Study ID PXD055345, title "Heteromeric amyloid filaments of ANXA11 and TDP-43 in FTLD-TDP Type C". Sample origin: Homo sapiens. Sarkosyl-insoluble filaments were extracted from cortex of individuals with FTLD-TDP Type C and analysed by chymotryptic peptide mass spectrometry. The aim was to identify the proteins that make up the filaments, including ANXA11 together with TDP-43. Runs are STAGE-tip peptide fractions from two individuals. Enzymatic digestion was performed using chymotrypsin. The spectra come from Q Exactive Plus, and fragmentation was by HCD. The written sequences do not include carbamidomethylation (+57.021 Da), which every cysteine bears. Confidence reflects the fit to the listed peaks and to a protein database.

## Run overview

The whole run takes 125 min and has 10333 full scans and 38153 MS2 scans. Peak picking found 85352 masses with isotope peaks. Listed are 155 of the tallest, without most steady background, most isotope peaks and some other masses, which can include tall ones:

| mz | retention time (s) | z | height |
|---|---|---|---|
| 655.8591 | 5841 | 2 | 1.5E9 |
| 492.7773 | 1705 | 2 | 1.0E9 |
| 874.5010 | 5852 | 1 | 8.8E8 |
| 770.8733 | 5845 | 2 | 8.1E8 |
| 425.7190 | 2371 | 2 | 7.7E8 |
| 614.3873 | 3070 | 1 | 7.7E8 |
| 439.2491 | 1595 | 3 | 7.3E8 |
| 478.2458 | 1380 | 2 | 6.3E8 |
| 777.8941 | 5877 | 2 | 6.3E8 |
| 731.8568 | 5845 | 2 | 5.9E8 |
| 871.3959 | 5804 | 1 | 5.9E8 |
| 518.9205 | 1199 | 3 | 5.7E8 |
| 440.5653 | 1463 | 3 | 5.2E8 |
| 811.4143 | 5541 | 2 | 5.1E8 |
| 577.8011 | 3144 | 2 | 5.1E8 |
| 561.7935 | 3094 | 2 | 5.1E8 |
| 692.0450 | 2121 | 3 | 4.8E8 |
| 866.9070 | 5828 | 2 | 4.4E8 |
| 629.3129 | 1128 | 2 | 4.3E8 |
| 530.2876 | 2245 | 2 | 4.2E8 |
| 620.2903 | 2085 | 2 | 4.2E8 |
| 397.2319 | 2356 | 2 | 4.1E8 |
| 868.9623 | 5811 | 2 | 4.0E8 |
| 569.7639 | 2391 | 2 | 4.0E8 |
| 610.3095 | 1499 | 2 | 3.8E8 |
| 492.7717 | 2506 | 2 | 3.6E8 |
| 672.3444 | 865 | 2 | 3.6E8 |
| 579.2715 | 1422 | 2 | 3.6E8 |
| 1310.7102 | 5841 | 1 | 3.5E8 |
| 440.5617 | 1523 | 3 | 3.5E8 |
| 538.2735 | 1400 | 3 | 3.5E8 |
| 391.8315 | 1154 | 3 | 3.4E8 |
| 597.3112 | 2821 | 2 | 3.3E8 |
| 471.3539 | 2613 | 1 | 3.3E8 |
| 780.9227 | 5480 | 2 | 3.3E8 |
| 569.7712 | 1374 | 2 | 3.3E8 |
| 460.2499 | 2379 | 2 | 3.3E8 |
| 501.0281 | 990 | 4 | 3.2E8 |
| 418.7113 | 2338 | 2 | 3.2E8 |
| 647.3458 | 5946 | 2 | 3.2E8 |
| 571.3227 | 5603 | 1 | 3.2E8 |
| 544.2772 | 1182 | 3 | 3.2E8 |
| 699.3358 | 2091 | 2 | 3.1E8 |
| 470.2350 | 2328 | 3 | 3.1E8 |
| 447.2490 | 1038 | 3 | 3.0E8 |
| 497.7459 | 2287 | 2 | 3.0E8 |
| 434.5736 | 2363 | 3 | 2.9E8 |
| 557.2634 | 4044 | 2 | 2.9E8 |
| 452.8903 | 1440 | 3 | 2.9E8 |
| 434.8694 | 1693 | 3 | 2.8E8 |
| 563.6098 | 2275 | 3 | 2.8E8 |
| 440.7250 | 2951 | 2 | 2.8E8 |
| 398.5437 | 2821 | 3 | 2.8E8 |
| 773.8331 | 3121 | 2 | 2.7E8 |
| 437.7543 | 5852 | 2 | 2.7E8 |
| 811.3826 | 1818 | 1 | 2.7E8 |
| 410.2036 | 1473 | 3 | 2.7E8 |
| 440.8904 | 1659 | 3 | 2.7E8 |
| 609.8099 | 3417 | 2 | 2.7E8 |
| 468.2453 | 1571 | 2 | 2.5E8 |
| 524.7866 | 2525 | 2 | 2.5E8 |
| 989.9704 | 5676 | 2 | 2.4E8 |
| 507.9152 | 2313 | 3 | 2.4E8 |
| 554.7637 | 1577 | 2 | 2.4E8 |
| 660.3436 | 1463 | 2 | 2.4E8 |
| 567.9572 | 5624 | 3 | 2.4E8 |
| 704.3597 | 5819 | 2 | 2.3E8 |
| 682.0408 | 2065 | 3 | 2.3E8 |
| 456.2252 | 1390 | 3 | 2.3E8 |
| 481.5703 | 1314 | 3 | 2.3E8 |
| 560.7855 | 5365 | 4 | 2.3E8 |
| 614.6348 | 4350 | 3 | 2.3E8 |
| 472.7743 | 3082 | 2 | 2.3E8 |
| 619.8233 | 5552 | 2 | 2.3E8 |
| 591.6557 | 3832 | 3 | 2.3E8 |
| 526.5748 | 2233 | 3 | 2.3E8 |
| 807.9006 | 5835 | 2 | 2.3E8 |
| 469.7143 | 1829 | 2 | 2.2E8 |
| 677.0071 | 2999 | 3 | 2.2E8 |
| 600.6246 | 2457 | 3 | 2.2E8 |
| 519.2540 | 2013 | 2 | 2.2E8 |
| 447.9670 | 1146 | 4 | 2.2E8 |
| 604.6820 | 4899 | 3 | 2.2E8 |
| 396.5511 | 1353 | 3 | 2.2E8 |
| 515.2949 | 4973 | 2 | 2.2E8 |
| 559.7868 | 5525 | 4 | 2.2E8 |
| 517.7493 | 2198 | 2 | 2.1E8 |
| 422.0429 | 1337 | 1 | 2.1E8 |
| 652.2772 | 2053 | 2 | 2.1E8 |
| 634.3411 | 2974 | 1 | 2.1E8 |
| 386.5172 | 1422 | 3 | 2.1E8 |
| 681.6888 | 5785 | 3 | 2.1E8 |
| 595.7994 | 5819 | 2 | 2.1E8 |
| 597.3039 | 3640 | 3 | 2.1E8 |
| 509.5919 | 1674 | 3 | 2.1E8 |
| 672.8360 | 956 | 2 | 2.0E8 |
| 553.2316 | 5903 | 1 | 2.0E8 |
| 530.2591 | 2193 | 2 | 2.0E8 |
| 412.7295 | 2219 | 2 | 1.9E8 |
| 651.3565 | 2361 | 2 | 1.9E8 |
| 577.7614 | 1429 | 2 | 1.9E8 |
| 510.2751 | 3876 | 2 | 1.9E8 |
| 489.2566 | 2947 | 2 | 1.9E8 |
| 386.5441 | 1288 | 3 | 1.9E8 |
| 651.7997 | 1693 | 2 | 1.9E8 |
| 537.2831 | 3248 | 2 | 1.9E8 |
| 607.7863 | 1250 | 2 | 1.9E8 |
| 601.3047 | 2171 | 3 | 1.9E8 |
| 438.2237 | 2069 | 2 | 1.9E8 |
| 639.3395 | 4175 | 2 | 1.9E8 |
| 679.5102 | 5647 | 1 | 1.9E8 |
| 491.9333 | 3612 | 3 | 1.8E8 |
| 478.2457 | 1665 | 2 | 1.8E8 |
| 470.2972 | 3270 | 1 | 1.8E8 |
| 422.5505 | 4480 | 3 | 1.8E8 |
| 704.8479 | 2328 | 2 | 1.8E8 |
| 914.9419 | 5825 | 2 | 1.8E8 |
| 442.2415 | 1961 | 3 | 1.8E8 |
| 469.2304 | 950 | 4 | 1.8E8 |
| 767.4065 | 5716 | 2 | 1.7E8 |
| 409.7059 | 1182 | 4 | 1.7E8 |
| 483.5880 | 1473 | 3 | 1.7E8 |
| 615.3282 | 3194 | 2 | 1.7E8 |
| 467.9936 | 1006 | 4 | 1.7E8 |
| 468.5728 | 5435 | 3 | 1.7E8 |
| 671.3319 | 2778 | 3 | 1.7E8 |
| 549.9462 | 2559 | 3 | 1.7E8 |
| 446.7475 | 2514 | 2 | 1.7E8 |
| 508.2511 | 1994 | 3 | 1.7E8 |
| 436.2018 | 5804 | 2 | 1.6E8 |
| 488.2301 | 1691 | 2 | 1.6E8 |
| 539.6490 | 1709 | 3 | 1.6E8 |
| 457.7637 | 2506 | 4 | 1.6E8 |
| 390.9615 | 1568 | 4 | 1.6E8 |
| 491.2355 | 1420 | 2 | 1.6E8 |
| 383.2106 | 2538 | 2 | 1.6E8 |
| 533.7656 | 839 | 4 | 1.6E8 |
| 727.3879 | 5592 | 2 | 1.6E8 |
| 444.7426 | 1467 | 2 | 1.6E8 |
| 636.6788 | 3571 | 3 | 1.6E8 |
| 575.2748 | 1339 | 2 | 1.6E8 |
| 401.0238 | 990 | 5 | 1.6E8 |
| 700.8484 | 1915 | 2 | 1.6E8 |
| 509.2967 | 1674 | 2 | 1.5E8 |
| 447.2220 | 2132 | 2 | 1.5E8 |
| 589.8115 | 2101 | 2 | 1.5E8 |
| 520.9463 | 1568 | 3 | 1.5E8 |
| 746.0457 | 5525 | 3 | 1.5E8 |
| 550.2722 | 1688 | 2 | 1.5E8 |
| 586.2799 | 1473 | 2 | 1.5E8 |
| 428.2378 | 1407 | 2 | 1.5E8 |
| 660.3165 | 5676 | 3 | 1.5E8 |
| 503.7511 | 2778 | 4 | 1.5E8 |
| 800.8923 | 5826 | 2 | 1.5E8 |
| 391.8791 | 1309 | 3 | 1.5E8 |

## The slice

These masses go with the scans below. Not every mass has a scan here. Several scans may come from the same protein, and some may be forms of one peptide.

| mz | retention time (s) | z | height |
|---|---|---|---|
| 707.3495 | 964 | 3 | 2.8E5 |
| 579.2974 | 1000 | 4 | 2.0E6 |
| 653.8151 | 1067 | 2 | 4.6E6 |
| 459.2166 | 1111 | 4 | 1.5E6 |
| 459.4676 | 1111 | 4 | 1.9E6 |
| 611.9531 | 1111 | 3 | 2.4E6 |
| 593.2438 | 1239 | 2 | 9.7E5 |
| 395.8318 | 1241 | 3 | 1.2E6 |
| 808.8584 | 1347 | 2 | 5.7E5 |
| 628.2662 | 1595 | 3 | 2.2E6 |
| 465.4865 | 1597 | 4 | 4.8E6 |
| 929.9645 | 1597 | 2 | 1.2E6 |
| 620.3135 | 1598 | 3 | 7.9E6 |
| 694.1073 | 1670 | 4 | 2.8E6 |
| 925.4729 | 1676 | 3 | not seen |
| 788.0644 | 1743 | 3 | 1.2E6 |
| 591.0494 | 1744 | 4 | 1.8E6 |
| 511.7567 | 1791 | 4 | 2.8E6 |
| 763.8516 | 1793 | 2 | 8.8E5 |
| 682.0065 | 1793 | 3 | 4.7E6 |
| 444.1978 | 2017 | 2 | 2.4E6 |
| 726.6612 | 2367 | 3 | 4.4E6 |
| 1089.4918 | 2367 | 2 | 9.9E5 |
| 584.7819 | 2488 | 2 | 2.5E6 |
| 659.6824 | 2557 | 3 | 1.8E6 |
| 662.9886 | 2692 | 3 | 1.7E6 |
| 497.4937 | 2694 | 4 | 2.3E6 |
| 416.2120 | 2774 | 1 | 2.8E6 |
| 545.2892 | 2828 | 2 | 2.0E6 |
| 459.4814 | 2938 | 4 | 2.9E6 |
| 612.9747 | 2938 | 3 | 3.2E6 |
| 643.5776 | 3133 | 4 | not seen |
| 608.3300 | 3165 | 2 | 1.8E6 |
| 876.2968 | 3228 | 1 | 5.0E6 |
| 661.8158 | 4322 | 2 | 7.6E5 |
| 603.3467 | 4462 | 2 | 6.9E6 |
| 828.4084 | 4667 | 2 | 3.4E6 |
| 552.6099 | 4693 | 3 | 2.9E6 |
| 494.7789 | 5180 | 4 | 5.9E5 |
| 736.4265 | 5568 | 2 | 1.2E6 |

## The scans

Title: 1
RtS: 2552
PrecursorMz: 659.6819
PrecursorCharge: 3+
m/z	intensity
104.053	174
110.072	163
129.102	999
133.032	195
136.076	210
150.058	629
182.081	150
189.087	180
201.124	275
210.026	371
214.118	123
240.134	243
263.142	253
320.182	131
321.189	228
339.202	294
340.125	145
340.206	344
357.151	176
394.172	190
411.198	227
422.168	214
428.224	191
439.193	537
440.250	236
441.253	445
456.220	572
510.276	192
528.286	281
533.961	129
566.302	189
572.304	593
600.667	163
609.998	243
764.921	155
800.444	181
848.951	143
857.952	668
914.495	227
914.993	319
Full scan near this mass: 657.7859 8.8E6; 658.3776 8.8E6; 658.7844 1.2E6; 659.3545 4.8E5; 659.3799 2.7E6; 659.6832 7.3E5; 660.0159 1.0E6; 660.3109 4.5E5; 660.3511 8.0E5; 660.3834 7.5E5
Fragment ions: 150.058 y1, 263.142 y2, 764.921 b14^2+, 800.444 b15^2+, 857.952 b16^2+, 914.495 b17^2+, 848.951 b16-18^2+, 104.053 immonium M, 914.993 b17^2+ iso1
Top hit: ATAKENEKKAKSLEADLM [60%]

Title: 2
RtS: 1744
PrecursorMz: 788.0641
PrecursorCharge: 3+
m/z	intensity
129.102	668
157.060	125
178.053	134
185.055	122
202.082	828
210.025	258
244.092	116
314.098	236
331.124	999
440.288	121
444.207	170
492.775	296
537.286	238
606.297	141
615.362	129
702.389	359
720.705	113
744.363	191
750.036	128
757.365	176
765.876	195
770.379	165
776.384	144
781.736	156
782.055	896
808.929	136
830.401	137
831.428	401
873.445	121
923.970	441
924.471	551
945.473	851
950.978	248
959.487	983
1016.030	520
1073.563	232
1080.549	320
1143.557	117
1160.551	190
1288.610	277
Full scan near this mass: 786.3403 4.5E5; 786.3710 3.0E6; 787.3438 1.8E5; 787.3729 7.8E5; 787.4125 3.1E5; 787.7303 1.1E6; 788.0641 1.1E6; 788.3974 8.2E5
Fragment ions: 702.389 y6, 831.428 y7, 945.473 y8, 1073.563 y9, 537.286 y9^2+, 808.929 y14^2+, 873.445 y15^2+, 923.970 y16^2+, 959.487 y17^2+, 1016.030 y18^2+, 1080.549 y19^2+, 720.705 y19^3+, 202.082 b2, 331.124 b3, 444.207 b4, 1160.551 b11, 1288.610 b12, 765.876 b14^2+, 830.401 b15^2+, 950.978 y17-17^2+, 185.055 b2-17, 314.098 b3-17, 757.365 b14-17^2+, 782.055 precursor-17^3+, 244.092 internal NE, 924.471 y16^2+ iso1
Top hit: SNELATERSTAQKNESARQQL isolated at M+1 [99%]

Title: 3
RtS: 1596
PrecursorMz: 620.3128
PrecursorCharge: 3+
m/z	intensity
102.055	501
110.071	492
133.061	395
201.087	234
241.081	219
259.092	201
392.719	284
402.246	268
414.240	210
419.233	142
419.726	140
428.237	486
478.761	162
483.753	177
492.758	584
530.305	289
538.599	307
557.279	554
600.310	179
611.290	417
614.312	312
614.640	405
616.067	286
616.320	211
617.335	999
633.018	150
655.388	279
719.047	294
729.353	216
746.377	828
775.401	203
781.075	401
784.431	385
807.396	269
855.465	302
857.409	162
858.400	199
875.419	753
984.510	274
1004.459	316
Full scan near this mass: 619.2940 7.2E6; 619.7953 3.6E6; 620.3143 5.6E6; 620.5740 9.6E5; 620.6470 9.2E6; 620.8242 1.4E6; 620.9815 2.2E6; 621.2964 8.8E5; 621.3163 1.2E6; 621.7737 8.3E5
Fragment ions: 133.061 y1, 402.246 y3, 530.305 y4, 617.335 y5, 746.377 y6, 875.419 y7, 1004.459 y8, 655.388 b5, 784.431 b6, 392.719 b6^2+, 855.465 b7, 428.237 b7^2+, 984.510 b8, 492.758 b8^2+, 557.279 b9^2+, 807.396 b13^2+, 600.310 y5-17, 857.409 y7-18, 858.400 y7-17, 419.233 b7-18^2+, 419.726 b7-17^2+, 483.753 b8-18^2+, 614.312 precursor-18^3+, 614.640 precursor-17^3+, 201.087 internal EA, 241.081 internal EE-18, 259.092 internal EE, 102.055 immonium E
Top hit: KRQLEEAEEESQRIN [99%]

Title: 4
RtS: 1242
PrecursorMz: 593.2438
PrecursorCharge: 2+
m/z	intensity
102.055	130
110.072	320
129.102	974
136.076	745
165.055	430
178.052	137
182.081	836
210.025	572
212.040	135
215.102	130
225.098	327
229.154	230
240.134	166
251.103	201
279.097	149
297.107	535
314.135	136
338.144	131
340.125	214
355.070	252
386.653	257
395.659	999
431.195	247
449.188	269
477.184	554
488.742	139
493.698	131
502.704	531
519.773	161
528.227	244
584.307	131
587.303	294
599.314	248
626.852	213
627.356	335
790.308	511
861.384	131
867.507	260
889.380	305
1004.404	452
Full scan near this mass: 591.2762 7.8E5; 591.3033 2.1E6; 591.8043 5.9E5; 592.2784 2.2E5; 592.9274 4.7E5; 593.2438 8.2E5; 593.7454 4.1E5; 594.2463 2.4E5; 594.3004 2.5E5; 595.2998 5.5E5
Fragment ions: 182.081 y1, 297.107 y2, 225.098 b2, 340.125 b3, 477.184 b4, 338.144 b6^2+, 790.308 b7, 395.659 b7^2+, 889.380 b8, 1004.404 b9, 502.704 b9^2+, 279.097 y2-18, 386.653 b7-18^2+, 493.698 b9-18^2+, 449.188 a4, 861.384 a8, 215.102 internal DV, 314.135 internal PTD, 528.227 internal PTDVD, 110.072 immonium H, 136.076 immonium Y
Top hit: SHDHPTDVDY [99%]

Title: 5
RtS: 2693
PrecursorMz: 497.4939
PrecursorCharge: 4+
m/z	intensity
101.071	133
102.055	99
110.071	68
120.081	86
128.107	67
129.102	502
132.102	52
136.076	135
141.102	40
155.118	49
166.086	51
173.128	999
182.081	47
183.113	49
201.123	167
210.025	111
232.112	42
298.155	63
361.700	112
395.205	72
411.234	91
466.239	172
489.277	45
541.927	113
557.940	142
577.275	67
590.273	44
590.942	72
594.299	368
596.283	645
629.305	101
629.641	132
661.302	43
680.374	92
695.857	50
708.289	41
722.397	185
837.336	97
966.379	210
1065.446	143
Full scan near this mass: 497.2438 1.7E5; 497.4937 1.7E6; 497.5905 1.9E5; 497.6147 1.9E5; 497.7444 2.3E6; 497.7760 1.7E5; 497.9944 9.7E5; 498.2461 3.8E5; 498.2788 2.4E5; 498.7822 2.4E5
Fragment ions: 182.081 y1, 395.205 y3, 466.239 y4, 594.299 y5, 722.397 y6, 361.700 y6^2+, 411.234 y7^2+, 557.940 y14^3+, 596.283 y15^3+, 629.305 y16^3+, 201.123 b2, 577.275 y5-17, 183.113 b2-18, 173.128 a2, 101.071 immonium Q, 102.055 immonium E, 136.076 immonium Y, 629.641 y16^3+ iso1
Top hit: TVDGRDTYEEVKQAGRY [99%]

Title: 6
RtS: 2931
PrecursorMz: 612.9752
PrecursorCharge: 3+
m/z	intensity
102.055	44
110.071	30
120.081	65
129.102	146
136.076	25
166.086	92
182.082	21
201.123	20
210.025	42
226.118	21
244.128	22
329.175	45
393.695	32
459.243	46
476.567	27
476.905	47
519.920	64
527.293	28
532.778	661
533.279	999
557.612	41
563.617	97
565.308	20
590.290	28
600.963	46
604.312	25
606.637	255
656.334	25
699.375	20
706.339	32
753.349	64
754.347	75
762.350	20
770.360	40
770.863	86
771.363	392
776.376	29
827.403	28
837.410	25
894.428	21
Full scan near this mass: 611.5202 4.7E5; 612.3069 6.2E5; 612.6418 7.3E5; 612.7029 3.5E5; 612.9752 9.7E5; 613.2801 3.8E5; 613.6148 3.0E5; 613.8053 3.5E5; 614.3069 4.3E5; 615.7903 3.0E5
Fragment ions: 166.086 y1, 837.410 y7, 532.778 y9^2+, 590.290 y10^2+, 527.293 b4, 656.334 b5, 771.363 b6, 753.349 b6-18, 770.360 b13-17^2+, 102.055 immonium E, 120.081 immonium F, 533.279 y9^2+ iso1, 754.347 b6-18 iso1, 770.863 b13-17^2+ iso1
Top hit: QRELEDARASRDEIF isolated at M+2 [90%]

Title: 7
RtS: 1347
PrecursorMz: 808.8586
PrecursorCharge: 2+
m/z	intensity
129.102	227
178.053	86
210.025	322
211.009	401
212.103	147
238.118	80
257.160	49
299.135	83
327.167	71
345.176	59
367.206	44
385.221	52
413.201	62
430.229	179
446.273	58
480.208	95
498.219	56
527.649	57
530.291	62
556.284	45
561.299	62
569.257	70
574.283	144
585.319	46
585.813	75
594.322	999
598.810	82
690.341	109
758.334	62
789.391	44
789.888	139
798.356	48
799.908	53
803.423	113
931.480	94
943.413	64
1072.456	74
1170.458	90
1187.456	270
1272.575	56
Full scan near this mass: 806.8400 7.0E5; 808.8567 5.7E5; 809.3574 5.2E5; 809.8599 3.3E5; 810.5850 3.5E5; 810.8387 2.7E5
Fragment ions: 430.229 y4, 758.334 b7, 943.413 b9, 1072.456 b10, 413.201 y4-17, 1187.456 y11-17, 1170.458 b11-17
Top hit: QRGACGQGQEDPNSL [90%]

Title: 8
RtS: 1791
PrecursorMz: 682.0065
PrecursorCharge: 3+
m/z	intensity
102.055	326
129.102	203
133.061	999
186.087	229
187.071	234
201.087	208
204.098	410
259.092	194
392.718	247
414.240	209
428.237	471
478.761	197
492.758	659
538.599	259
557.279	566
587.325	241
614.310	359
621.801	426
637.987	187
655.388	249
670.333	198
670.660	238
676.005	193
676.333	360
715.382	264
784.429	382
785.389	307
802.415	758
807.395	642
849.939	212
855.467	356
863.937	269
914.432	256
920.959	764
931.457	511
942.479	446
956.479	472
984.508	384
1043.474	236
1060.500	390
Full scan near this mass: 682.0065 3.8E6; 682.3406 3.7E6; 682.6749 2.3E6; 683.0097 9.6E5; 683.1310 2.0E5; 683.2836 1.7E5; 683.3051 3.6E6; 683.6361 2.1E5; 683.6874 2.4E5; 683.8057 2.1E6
Relative to scan 3, the neutral mass is about 185.08 Da heavier. The peaks in common include that scan's b6^2+, b7, b7^2+, b8, b8^2+, b9^2+, b13^2+ and y1. Moved by the same mass: that scan's y3 to 587.325 (y5 here), y4 to 715.382 (y6 here), y5 to 802.415 (y7 here), y6 to 931.457 (y8 here), y7 to 1060.500 (y9 here).
Fragment ions: 133.061 y1, 204.098 y2, 587.325 y5, 715.382 y6, 802.415 y7, 931.457 y8, 1060.500 y9, 655.388 b5, 784.429 b6, 392.718 b6^2+, 855.467 b7, 428.237 b7^2+, 984.508 b8, 492.758 b8^2+, 557.279 b9^2+, 621.801 b10^2+, 807.395 b13^2+, 863.937 b14^2+, 920.959 b15^2+, 956.479 b16^2+, 186.087 y2-18, 187.071 y2-17, 785.389 y7-17, 914.432 y8-17, 1043.474 y9-17, 676.005 precursor-18^3+, 676.333 precursor-17^3+, 201.087 internal EA, 259.092 internal EE, 102.055 immonium E
Top hit: KRQLEEAEEESQRINAN [99%]

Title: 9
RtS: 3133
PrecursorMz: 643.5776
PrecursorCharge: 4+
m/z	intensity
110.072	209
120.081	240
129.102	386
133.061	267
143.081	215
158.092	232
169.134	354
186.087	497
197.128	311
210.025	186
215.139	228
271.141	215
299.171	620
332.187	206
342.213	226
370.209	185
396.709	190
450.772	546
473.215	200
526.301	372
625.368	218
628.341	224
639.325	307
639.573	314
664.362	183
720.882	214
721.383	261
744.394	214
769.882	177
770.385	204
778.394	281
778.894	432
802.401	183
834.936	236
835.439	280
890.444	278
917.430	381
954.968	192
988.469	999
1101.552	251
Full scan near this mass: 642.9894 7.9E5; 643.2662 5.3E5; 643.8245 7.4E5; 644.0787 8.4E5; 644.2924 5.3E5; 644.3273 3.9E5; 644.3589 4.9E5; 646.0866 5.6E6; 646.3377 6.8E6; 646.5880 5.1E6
Fragment ions: 450.772 y7^2+, 744.394 y12^2+, 890.444 y14^2+, 954.968 y15^2+, 332.187 b5^2+, 396.709 b6^2+, 342.213 y3-17, 639.325 precursor-17^4+, 110.072 immonium H, 639.573 precursor-17^4+ iso1
Top hit: QRQLHEYETELEDERKQRAL [90%]

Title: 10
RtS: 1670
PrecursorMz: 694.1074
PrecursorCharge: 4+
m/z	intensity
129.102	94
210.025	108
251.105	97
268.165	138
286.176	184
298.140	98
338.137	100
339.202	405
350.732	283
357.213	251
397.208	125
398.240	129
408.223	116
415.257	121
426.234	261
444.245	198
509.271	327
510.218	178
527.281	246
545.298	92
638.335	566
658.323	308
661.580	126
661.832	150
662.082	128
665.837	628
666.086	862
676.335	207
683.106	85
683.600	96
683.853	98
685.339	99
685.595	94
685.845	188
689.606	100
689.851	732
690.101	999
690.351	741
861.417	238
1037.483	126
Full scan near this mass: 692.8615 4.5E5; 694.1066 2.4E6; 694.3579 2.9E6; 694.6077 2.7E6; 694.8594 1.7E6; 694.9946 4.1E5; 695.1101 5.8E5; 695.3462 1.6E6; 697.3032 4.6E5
Fragment ions: 350.732 y5^2+, 415.257 y6^2+, 638.335 y15^3+, 662.082 y21^4+, 861.417 b7, 1037.483 b17^2+, 689.606 precursor-18^4+, 689.851 precursor-17^4+, 690.101 precursor-17^4+ iso1, 690.351 precursor-17^4+ iso2
Top hit: KGQFERDLQARDEQNEEKRRQL [60%]

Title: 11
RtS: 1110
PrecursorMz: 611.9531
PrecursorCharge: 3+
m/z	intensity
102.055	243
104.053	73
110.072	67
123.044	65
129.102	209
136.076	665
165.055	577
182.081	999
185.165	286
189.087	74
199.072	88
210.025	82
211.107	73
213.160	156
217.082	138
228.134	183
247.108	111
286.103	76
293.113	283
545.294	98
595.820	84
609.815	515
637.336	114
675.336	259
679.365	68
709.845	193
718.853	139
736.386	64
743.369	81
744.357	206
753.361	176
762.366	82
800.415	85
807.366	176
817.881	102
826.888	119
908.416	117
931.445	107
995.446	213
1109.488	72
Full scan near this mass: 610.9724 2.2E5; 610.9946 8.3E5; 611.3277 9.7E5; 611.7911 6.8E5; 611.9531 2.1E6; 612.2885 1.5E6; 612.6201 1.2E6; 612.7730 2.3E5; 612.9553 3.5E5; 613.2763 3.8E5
Fragment ions: 182.081 y1, 213.160 b2, 545.294 b10^2+, 609.815 b11^2+, 675.336 b12^2+, 718.853 b13^2+, 762.366 b14^2+, 826.888 b15^2+, 293.113 y2-18, 709.845 b13-18^2+, 753.361 b14-18^2+, 817.881 b15-18^2+, 185.165 a2, 189.087 internal SE-28, 199.072 internal SE-18, 217.082 internal SE, 102.055 immonium E, 104.053 immonium M, 110.072 immonium H, 136.076 immonium Y
Top hit: LVTKAHHSSQEMSSEY [90%]

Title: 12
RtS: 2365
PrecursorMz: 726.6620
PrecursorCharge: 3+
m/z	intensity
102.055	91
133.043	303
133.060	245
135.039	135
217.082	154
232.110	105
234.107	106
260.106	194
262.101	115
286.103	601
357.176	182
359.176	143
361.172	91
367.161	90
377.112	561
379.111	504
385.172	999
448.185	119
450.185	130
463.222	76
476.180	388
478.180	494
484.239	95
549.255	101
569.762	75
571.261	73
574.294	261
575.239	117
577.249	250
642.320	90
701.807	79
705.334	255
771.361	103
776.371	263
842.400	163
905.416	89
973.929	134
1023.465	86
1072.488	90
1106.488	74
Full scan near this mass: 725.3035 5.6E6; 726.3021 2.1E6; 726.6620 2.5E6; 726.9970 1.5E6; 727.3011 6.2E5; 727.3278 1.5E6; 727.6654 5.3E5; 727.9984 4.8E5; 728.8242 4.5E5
Fragment ions: 133.060 y1, 361.172 y3, 574.294 y5, 705.334 y6, 776.371 y7, 905.416 y8, 1106.488 y10, 642.320 b5, 771.361 b6, 842.400 b7, 1072.488 b9, 701.807 b12^2+, 973.929 b17^2+, 1023.465 b18^2+, 463.222 b8-18^2+, 571.261 b10-18^2+, 260.106 internal AMG, 102.055 immonium E
Top hit: QRELDEATESNEAMGREVN [99%]

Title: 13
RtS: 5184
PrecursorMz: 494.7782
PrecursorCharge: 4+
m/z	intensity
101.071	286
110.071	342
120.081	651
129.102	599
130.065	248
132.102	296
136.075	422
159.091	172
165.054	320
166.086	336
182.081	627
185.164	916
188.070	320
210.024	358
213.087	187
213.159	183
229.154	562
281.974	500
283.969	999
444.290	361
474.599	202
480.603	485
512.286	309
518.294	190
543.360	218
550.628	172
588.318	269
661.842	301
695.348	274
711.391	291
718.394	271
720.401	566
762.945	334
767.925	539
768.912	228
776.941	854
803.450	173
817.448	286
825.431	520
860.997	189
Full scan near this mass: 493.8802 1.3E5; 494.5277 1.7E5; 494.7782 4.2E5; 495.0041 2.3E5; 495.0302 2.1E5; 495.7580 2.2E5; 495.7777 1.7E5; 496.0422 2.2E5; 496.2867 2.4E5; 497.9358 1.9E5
Fragment ions: 132.102 y1, 444.290 y4, 543.360 y5, 767.925 y13^2+, 512.286 y13^3+, 825.431 y14^2+, 550.628 y14^3+, 588.318 y15^3+, 213.159 b2, 185.164 a2, 120.081 immonium F
Top hit: LVIDFDRTTKNEVVGRL isolated at M+1 [90%]

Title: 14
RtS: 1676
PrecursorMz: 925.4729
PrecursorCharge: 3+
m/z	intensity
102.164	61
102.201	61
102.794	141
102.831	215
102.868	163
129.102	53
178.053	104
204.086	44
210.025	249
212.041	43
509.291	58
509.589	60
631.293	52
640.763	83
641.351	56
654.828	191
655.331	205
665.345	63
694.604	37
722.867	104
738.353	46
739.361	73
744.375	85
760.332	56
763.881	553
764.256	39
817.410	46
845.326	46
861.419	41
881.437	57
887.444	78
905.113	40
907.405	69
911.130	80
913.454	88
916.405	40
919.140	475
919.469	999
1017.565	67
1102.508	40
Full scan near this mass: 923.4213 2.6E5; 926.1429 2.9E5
Fragment ions: 861.419 b7, 665.345 b11^2+, 722.867 b12^2+, 919.140 precursor-18^3+, 919.469 precursor-17^3+
Top hit: KGQFERDLQARDEQNEEKRRQL isolated at M+1 [55%]

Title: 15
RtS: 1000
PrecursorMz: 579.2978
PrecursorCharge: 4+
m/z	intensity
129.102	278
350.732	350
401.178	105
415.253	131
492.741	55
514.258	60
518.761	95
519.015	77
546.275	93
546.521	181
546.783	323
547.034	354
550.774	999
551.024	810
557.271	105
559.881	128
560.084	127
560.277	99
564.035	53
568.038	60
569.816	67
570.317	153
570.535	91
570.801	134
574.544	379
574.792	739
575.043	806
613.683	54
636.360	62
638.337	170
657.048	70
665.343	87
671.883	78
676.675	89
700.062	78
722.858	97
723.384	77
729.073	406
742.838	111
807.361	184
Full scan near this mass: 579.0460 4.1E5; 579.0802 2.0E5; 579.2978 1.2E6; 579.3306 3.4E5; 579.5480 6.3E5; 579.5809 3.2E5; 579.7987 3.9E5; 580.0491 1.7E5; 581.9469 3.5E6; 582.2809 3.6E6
Fragment ions: 350.732 y5^2+, 415.253 y6^2+, 665.343 y10^2+, 722.858 y11^2+, 638.337 y15^3+, 676.675 y16^3+, 546.783 y17^4+, 401.178 b3, 514.258 b4, 492.741 b8^2+, 557.271 b9^2+, 742.838 b12^2+, 807.361 b13^2+, 574.544 precursor-18^4+, 574.792 precursor-17^4+, 547.034 y17^4+ iso1, 575.043 precursor-17^4+ iso1
Top hit: ERDLQARDEQNEEKRRQL isolated at M+1 [90%]

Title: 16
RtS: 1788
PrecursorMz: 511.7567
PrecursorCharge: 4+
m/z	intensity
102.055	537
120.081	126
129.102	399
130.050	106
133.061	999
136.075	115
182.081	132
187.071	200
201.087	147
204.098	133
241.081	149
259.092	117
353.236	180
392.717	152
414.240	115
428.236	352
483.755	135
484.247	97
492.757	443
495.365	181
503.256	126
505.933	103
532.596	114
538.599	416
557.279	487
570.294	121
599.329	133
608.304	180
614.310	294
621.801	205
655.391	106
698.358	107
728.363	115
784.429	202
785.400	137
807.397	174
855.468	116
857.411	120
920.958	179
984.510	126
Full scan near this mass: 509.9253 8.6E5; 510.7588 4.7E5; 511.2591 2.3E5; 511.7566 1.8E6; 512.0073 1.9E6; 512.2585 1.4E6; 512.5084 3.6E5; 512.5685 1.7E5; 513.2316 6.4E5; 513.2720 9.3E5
The same neutral mass as scan 8, at another charge and at about the same time. Recurring here: that scan's b8, b8^2+, b9^2+, b10^2+, b13^2+, b15^2+, y1 and y2.
Fragment ions: 133.061 y1, 204.098 y2, 655.391 b5, 784.429 b6, 392.717 b6^2+, 855.468 b7, 428.236 b7^2+, 984.510 b8, 492.757 b8^2+, 557.279 b9^2+, 621.801 b10^2+, 807.397 b13^2+, 538.599 b13^3+, 920.958 b15^2+, 614.310 b15^3+, 187.071 y2-17, 570.294 y5-17, 698.358 y6-17, 483.755 b8-18^2+, 484.247 b8-17^2+, 201.087 internal EA, 241.081 internal EE-18, 259.092 internal EE, 102.055 immonium E
Top hit: KRQLEEAEEESQRINAN [99%]

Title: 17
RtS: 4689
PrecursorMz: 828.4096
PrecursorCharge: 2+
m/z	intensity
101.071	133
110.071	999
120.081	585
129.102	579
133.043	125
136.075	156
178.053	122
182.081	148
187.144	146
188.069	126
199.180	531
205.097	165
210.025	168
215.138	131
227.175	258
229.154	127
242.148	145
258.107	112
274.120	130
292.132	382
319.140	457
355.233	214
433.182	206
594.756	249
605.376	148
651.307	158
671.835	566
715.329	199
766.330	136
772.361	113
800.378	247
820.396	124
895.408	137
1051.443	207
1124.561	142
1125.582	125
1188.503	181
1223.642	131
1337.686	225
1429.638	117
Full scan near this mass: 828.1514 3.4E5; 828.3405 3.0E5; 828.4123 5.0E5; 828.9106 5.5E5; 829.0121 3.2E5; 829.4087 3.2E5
Fragment ions: 182.081 y1, 319.140 y2, 433.182 y3, 1051.443 y8, 1188.503 y9, 594.756 y9^2+, 1429.638 y12, 715.329 y12^2+, 227.175 b2, 355.233 b4, 605.376 b6, 1124.561 b10, 1223.642 b11, 1337.686 b12, 199.180 a2, 242.148 internal IAG, 258.107 internal QE, 101.071 immonium Q, 110.071 immonium H, 120.081 immonium F, 136.075 immonium Y
Top hit: IIAGLHFDQEVNHY [99%]

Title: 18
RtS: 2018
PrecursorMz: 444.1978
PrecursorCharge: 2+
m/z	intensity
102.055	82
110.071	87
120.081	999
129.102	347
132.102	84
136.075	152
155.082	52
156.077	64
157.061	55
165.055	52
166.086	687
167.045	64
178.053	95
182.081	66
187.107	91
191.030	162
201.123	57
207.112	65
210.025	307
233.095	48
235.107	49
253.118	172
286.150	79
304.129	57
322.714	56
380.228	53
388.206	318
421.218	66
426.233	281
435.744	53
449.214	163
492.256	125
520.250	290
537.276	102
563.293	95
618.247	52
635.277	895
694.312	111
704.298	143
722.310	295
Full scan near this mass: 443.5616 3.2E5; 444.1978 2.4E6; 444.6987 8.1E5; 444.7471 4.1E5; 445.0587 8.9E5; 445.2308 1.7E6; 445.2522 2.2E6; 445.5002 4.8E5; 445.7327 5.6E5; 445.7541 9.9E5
Fragment ions: 166.086 y1, 253.118 y2, 286.150 b2, 449.214 b3, 520.250 b4, 635.277 b5, 722.310 b6, 235.107 y2-18, 618.247 b5-17, 704.298 b6-18, 421.218 a3, 492.256 a4, 694.312 a6, 102.055 immonium E, 120.081 immonium F, 136.075 immonium Y
Top hit: REYADSF [99%]

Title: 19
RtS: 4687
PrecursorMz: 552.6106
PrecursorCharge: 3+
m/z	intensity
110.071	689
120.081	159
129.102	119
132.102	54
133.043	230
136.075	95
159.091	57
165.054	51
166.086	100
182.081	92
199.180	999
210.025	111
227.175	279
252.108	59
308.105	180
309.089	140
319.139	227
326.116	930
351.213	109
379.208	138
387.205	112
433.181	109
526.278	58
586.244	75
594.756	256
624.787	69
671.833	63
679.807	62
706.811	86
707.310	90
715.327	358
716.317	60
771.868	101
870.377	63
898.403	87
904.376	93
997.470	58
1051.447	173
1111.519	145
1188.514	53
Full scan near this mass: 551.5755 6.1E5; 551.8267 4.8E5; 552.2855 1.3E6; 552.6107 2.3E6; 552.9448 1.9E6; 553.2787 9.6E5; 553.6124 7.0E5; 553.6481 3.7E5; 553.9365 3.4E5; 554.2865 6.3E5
The same neutral mass as scan 17, in a different charge state and at about the same time. Shared peaks include that scan's b2, y1, y2, y3, y8, y9, y9^2+ and y12^2+.
Fragment ions: 182.081 y1, 319.139 y2, 433.181 y3, 904.376 y7, 1051.447 y8, 1188.514 y9, 594.756 y9^2+, 679.807 y11^2+, 715.327 y12^2+, 771.868 y13^2+, 227.175 b2, 586.244 y9-17^2+, 706.811 y12-17^2+, 199.180 a2, 252.108 internal NH, 379.208 internal AGLH, 110.071 immonium H, 120.081 immonium F, 136.075 immonium Y, 707.310 y12-17^2+ iso1
Top hit: IIAGLHFDQEVNHY [99%]

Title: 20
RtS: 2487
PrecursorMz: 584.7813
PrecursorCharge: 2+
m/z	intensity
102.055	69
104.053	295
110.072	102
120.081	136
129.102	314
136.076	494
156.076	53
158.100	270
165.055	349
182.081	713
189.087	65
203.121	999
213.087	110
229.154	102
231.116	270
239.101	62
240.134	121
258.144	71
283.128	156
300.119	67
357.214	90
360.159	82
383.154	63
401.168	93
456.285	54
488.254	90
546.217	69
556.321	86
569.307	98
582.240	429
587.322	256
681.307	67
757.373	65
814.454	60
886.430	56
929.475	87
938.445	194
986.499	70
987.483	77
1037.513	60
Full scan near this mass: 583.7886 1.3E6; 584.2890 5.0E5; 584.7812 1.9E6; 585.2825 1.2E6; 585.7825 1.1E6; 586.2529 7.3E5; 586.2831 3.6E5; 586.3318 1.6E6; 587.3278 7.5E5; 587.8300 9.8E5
Fragment ions: 182.081 y1, 283.128 y2, 582.240 y5, 681.307 y6, 938.445 y8, 1037.513 y9, 231.116 b2, 360.159 b3, 488.254 b4, 587.322 b5, 886.430 b8, 987.483 b9, 569.307 b5-18, 203.121 a2, 189.087 internal ST, 213.087 internal PD, 240.134 internal EK-18, 258.144 internal EK, 300.119 internal PDS, 357.214 internal VEK, 401.168 internal PDST, 102.055 immonium E, 104.053 immonium M, 136.076 immonium Y
Top hit: MVEKVPDSTY [99%]

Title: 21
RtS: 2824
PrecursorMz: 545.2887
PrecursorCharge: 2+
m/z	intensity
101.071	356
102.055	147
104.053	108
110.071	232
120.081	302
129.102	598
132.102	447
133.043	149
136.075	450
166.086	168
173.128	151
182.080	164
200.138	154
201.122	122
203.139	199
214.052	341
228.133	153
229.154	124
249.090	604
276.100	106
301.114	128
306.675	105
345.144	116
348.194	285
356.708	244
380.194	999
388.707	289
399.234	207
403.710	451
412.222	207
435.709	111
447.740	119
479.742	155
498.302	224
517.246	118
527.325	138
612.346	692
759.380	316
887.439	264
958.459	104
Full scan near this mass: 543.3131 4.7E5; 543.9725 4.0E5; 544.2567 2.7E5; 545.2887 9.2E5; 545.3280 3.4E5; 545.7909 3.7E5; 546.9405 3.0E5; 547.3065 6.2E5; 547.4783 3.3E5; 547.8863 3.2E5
Fragment ions: 132.102 y1, 203.139 y2, 399.234 b3, 498.302 b4, 612.346 b5, 306.675 b5^2+, 759.380 b6, 380.194 b6^2+, 887.439 b7, 479.742 b8^2+, 435.709 b7-17^2+, 101.071 immonium Q, 102.055 immonium E, 104.053 immonium M
Top hit: RLEVNM(+15.99)QAL [99%]

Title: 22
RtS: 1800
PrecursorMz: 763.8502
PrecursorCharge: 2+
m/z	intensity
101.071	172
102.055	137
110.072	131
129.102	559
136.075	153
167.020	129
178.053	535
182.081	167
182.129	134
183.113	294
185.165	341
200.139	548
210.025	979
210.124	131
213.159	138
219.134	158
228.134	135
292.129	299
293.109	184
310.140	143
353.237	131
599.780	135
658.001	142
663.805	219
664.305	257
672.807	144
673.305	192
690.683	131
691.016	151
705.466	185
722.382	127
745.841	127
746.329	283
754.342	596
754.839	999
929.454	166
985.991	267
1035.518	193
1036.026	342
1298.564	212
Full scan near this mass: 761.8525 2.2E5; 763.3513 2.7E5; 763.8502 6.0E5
Fragment ions: 182.081 y1, 310.140 y2, 1298.564 y10, 228.134 b2, 672.807 b11^2+, 292.129 y2-18, 293.109 y2-17, 210.124 b2-18, 599.780 b10-18^2+, 663.805 b11-18^2+, 664.305 b11-17^2+, 101.071 a1, 200.139 a2, 754.342 precursor-18^2+, 754.839 precursor-17^2+, 102.055 immonium E, 136.075 immonium Y, 673.305 b11^2+ iso1
Top hit: QVEDERKMAEQY isolated at M+1 [40%]

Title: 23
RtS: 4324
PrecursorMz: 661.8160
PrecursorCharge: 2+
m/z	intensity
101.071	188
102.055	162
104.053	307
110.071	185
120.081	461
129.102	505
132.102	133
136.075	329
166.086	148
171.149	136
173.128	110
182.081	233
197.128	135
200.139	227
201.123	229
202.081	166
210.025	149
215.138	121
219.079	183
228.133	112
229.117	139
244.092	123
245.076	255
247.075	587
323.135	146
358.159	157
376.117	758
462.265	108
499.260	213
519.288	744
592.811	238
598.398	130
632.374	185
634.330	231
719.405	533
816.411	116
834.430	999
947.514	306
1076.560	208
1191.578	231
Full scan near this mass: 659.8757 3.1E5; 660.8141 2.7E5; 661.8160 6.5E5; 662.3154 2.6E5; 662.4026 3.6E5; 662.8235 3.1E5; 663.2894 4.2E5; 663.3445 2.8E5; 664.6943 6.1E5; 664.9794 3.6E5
Fragment ions: 132.102 y1, 462.265 y4, 519.288 y5, 632.374 y6, 719.405 y7, 834.430 y8, 947.514 y9, 1076.560 y10, 1191.578 y11, 247.075 b2, 376.117 b3, 219.079 a2, 173.128 internal SI-28, 201.123 internal SI, 229.117 internal ID, 245.076 internal DE, 358.159 internal DEI, 102.055 immonium E, 104.053 immonium M
Top hit: MDEIDSIGSSRL [99%]

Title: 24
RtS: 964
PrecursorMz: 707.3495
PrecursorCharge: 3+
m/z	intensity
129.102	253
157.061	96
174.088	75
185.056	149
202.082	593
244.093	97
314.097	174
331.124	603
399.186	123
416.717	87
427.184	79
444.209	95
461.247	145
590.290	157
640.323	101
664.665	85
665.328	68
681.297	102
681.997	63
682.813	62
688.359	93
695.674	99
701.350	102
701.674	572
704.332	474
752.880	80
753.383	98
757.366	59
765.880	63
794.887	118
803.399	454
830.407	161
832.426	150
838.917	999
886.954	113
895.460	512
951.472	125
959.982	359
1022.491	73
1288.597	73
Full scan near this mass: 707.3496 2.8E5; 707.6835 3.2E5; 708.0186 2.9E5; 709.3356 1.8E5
Fragment ions: 461.247 y4, 590.290 y5, 704.332 y6, 832.426 y7, 416.717 y7^2+, 688.359 y12^2+, 752.880 y13^2+, 803.399 y14^2+, 838.917 y15^2+, 895.460 y16^2+, 959.982 y17^2+, 640.323 y17^3+, 202.082 b2, 331.124 b3, 444.209 b4, 765.880 b14^2+, 830.407 b15^2+, 794.887 y14-17^2+, 886.954 y16-17^2+, 951.472 y17-17^2+, 185.056 b2-17, 314.097 b3-17, 427.184 b4-17, 757.366 b14-17^2+, 174.088 a2, 701.350 precursor-18^3+, 701.674 precursor-17^3+, 244.093 internal NE, 753.383 y13^2+ iso1
Top hit: SNELATERSTAQKNESARQ [99%]

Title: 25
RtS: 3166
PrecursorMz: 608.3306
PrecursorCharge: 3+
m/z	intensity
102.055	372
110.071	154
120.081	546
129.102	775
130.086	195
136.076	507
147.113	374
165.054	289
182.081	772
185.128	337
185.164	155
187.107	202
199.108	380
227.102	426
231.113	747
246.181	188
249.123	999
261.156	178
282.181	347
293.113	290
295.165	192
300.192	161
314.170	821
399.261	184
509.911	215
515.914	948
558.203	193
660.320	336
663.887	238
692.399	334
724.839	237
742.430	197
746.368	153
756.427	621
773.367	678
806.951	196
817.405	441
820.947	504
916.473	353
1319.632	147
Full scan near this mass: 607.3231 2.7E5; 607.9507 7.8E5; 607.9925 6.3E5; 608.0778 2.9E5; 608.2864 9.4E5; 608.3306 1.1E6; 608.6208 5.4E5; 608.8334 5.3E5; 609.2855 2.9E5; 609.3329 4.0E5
Fragment ions: none made
Top hit: unknown

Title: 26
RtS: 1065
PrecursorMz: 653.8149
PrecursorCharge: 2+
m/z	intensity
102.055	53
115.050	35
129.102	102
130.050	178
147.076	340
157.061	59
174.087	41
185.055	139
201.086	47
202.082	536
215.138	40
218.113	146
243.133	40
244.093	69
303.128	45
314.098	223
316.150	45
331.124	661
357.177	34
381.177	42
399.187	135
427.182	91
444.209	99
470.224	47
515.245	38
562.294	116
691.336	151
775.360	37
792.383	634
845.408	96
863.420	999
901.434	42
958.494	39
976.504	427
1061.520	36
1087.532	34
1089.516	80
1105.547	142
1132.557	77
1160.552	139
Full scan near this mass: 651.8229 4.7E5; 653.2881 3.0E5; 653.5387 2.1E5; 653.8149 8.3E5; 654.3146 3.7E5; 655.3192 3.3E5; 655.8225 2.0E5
Compared with scan 24, this peptide measures about 813.41 Da lighter. The peaks in common include scan 24's b2, b3 and b4.
Fragment ions: 147.076 y1, 218.113 y2, 562.294 y5, 691.336 y6, 792.383 y7, 863.420 y8, 976.504 y9, 1105.547 y10, 202.082 b2, 331.124 b3, 444.209 b4, 515.245 b5, 901.434 b8, 1089.516 b10, 1160.552 b11, 130.050 y1-17, 201.086 y2-17, 775.360 y7-17, 845.408 y8-18, 958.494 y9-18, 1087.532 y10-18, 185.055 b2-17, 314.098 b3-17, 427.182 b4-17, 174.087 a2, 303.128 a3, 1061.520 a10, 1132.557 a11, 215.138 internal EL-28, 243.133 internal EL, 244.093 internal NE, 357.177 internal NEL, 102.055 immonium E
Top hit: SNELATERSTAQ [99%]

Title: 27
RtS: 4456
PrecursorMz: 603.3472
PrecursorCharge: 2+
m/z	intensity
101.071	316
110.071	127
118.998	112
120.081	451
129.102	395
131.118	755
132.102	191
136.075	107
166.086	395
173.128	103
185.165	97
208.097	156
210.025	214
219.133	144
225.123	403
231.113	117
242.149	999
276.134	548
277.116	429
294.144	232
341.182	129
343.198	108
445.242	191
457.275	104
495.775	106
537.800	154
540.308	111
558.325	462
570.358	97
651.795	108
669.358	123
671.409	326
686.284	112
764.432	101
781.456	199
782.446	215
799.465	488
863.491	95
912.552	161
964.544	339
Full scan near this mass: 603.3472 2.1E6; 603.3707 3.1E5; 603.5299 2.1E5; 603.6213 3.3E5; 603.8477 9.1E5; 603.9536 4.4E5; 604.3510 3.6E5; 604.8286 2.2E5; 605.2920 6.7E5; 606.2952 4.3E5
Fragment ions: 166.086 y1, 294.144 y2, 863.491 y7, 964.544 y8, 242.149 b2, 343.198 b3, 799.465 b7, 912.552 b8, 276.134 y2-18, 277.116 y2-17, 537.800 y9-18^2+, 225.123 b2-17, 669.358 b6-17, 781.456 b7-18, 782.446 b7-17, 445.242 internal TSQK, 457.275 internal SQKI, 101.071 immonium Q, 120.081 immonium F
Top hit: LQTSQKIIQF [99%]

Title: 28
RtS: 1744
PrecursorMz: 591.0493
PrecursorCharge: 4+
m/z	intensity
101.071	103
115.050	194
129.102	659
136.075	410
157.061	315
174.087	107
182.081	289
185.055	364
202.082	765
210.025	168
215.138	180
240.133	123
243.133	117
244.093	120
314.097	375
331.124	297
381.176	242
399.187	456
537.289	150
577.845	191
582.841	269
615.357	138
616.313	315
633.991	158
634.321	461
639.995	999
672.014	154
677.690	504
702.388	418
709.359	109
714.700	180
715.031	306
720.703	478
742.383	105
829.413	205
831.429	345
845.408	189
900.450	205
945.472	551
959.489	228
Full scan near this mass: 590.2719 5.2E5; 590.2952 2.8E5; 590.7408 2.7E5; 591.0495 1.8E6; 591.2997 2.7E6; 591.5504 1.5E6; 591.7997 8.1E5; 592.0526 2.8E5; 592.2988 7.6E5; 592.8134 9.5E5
Relative to scan 24, the neutral mass is about 241.14 Da heavier. The peaks in common include that scan's b2 and b3. Moved by the same mass, divided by the ion's charge: that scan's y4 to 702.388 (y6 here), y5 to 831.429 (y7 here), y6 to 945.472 (y8 here), y7^2+ to 537.289 (y9^2+ here), y15^2+ to 959.489 (y17^2+ here).
Fragment ions: 615.357 y5, 702.388 y6, 831.429 y7, 945.472 y8, 537.289 y9^2+, 616.313 y16^3+, 959.489 y17^2+, 639.995 y17^3+, 677.690 y18^3+, 720.703 y19^3+, 202.082 b2, 331.124 b3, 243.133 y2-17, 185.055 b2-17, 314.097 b3-17, 174.087 a2, 244.093 internal NE, 101.071 immonium Q
Top hit: SNELATERSTAQKNESARQQL [90%]

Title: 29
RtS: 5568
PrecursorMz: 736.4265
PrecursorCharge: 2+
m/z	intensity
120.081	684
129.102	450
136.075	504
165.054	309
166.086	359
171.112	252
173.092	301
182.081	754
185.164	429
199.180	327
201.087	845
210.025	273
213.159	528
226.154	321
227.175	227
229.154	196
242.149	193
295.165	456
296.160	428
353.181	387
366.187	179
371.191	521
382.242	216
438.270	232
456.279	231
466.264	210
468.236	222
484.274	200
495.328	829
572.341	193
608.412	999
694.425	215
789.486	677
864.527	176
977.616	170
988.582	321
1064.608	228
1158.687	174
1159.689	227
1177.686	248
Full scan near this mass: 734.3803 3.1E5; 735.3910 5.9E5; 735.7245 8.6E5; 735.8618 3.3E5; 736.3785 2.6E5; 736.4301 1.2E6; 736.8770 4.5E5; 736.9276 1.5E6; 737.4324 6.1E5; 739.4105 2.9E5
Fragment ions: 182.081 y1, 295.165 y2, 789.486 y7, 988.582 y9, 1158.687 y11, 201.087 b2, 371.191 b4, 484.274 b5, 1064.608 b11, 1177.686 b12, 296.160 b3-18, 353.181 b4-18, 466.264 b5-18, 1159.689 b12-18, 173.092 a2, 456.279 a5, 171.112 internal LG, 185.164 internal VL-28, 199.180 internal LL-28, 213.159 internal VL, 226.154 internal PK, 227.175 internal LL, 242.149 internal ALG, 382.242 internal PKGV, 495.328 internal PKGVL, 608.412 internal PKGVLL, 136.075 immonium Y
Top hit: EALGIAQPKGVLLY [99%]

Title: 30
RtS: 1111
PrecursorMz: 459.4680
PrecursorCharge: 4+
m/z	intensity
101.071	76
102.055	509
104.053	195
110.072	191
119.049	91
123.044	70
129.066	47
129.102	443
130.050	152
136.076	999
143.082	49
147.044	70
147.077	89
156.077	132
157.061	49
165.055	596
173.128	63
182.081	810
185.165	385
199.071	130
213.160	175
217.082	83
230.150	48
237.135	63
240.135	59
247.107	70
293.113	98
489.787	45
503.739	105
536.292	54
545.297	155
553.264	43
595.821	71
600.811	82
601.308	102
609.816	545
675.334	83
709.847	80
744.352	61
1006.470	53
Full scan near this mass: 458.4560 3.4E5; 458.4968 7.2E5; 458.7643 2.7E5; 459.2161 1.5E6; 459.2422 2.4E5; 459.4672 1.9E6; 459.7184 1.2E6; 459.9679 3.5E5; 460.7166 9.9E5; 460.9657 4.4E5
Fragment ions: 182.081 y1, 213.160 b2, 545.297 b10^2+, 609.816 b11^2+, 675.334 b12^2+, 293.113 y2-18, 536.292 b10-18^2+, 600.811 b11-18^2+, 601.308 b11-17^2+, 709.847 b13-18^2+, 185.165 a2, 199.071 internal SE-18, 217.082 internal SE, 230.150 internal TK, 101.071 immonium Q, 102.055 immonium E, 104.053 immonium M, 110.072 immonium H, 136.076 immonium Y
Top hit: LVTKAHHSSQEMSSEY isolated at M+1 [90%]

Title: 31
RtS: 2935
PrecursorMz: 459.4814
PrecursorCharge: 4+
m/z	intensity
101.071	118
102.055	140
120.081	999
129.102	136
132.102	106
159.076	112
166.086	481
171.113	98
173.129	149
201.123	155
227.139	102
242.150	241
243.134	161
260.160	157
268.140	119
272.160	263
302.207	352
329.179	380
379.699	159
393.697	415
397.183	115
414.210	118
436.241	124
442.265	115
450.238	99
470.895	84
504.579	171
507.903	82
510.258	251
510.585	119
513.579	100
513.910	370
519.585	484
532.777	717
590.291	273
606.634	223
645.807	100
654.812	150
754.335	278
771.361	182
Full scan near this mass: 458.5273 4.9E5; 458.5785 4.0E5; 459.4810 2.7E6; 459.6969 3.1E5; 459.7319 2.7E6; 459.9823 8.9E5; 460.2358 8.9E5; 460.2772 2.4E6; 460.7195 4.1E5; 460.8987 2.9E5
Fragment ions: 166.086 y1, 532.777 y9^2+, 590.291 y10^2+, 654.812 y11^2+, 414.210 b3, 771.361 b6, 519.585 b13^3+, 645.807 y11-18^2+, 268.140 b2-17, 397.183 b3-17, 754.335 b6-17, 101.071 a1, 159.076 internal AS, 243.134 internal EL, 102.055 immonium E, 120.081 immonium F
Top hit: QRELEDARASRDEIF [90%]

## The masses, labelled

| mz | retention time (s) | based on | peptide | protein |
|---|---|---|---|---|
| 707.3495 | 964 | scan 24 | SNELATERSTAQKNESARQ | MYH11 |
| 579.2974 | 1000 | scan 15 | ERDLQARDEQNEEKRRQL isolated at M+1 | MYH11 |
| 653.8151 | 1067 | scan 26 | SNELATERSTAQ | MYH11 |
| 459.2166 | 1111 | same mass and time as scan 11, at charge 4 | LVTKAHHSSQEMSSEY | PCYT2 |
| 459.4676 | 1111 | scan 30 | LVTKAHHSSQEMSSEY isolated at M+1 | PCYT2 |
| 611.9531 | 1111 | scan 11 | LVTKAHHSSQEMSSEY | PCYT2 |
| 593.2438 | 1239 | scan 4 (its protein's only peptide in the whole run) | SHDHPTDVDY | PES1 (rests on one peptide) |
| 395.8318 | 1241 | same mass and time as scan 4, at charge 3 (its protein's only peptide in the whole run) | SHDHPTDVDY | PES1 (rests on one peptide) |
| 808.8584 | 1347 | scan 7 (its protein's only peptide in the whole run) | QRGACGQGQEDPNSL | HTRA1 (rests on one peptide) |
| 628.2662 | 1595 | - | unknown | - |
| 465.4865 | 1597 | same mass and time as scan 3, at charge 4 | KRQLEEAEEESQRIN | MYH11 |
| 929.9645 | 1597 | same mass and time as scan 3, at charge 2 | KRQLEEAEEESQRIN | MYH11 |
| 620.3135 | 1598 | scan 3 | KRQLEEAEEESQRIN | MYH11 |
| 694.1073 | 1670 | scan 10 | KGQFERDLQARDEQNEEKRRQL (uncertain) | MYH11, if the peptide is right |
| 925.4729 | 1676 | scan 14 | KGQFERDLQARDEQNEEKRRQL isolated at M+1 (uncertain) | MYH11, if the peptide is right |
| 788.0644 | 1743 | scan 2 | SNELATERSTAQKNESARQQL isolated at M+1 | MYH11 |
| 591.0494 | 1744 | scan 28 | SNELATERSTAQKNESARQQL | MYH11 |
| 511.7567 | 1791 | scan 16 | KRQLEEAEEESQRINAN | MYH11 |
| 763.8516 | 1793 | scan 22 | QVEDERKMAEQY isolated at M+1 (only a guess) | MYH11, if the peptide is right |
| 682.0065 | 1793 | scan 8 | KRQLEEAEEESQRINAN | MYH11 |
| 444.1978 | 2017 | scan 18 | REYADSF | PCYT2 |
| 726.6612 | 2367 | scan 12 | QRELDEATESNEAMGREVN | MYH11 |
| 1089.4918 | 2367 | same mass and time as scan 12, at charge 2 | QRELDEATESNEAMGREVN | MYH11 |
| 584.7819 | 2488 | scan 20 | MVEKVPDSTY | PSMC5 |
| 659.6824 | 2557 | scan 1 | ATAKENEKKAKSLEADLM (uncertain) | MYH11, if the peptide is right |
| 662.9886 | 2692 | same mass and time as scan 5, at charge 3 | TVDGRDTYEEVKQAGRY | PCYT2 |
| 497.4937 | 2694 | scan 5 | TVDGRDTYEEVKQAGRY | PCYT2 |
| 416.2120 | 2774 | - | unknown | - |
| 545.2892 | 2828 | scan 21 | RLEVNM(+15.99)QAL | MYH11 |
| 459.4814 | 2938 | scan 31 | QRELEDARASRDEIF | MYH11 |
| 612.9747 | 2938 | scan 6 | QRELEDARASRDEIF isolated at M+2 | MYH11 |
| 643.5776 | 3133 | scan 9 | QRQLHEYETELEDERKQRAL | MYH11 |
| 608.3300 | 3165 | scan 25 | unknown | - |
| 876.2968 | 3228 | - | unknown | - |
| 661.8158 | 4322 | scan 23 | MDEIDSIGSSRL | PSMC5 |
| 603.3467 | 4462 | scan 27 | LQTSQKIIQF | PCYT2 |
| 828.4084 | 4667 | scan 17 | IIAGLHFDQEVNHY | PCYT2 |
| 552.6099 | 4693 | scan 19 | IIAGLHFDQEVNHY | PCYT2 |
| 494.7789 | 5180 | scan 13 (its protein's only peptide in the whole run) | LVIDFDRTTKNEVVGRL isolated at M+1 | SYT11 (rests on one peptide) |
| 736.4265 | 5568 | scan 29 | EALGIAQPKGVLLY | PSMC5 |

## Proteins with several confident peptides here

- Scans 2, 3, 6, 8, 9, 12, 15, 16, 21, 24, 26, 28 and 31: 10 peptides of Myosin-11 (MYH11, P35749). These scans cover residues 1564-1572, 1577-1614, 1658-1672, 1770-1790, 1883-1899 and 1904-1922 of its 1972 residues. Scans 1, 10, 14 and 22 may belong here too.
- Scans 5, 11, 17, 18, 19, 27 and 30: 5 peptides of Ethanolamine-phosphate cytidylyltransferase (PCYT2, Q99447). These scans cover residues 119-135, 155-177, 194-203 and 245-258 of its 389 residues.
- Scans 20, 23 and 29: 3 peptides of 26S proteasome regulatory subunit 8 (PSMC5, P62195). These scans cover residues 139-148, 176-189 and 248-259 of its 406 residues.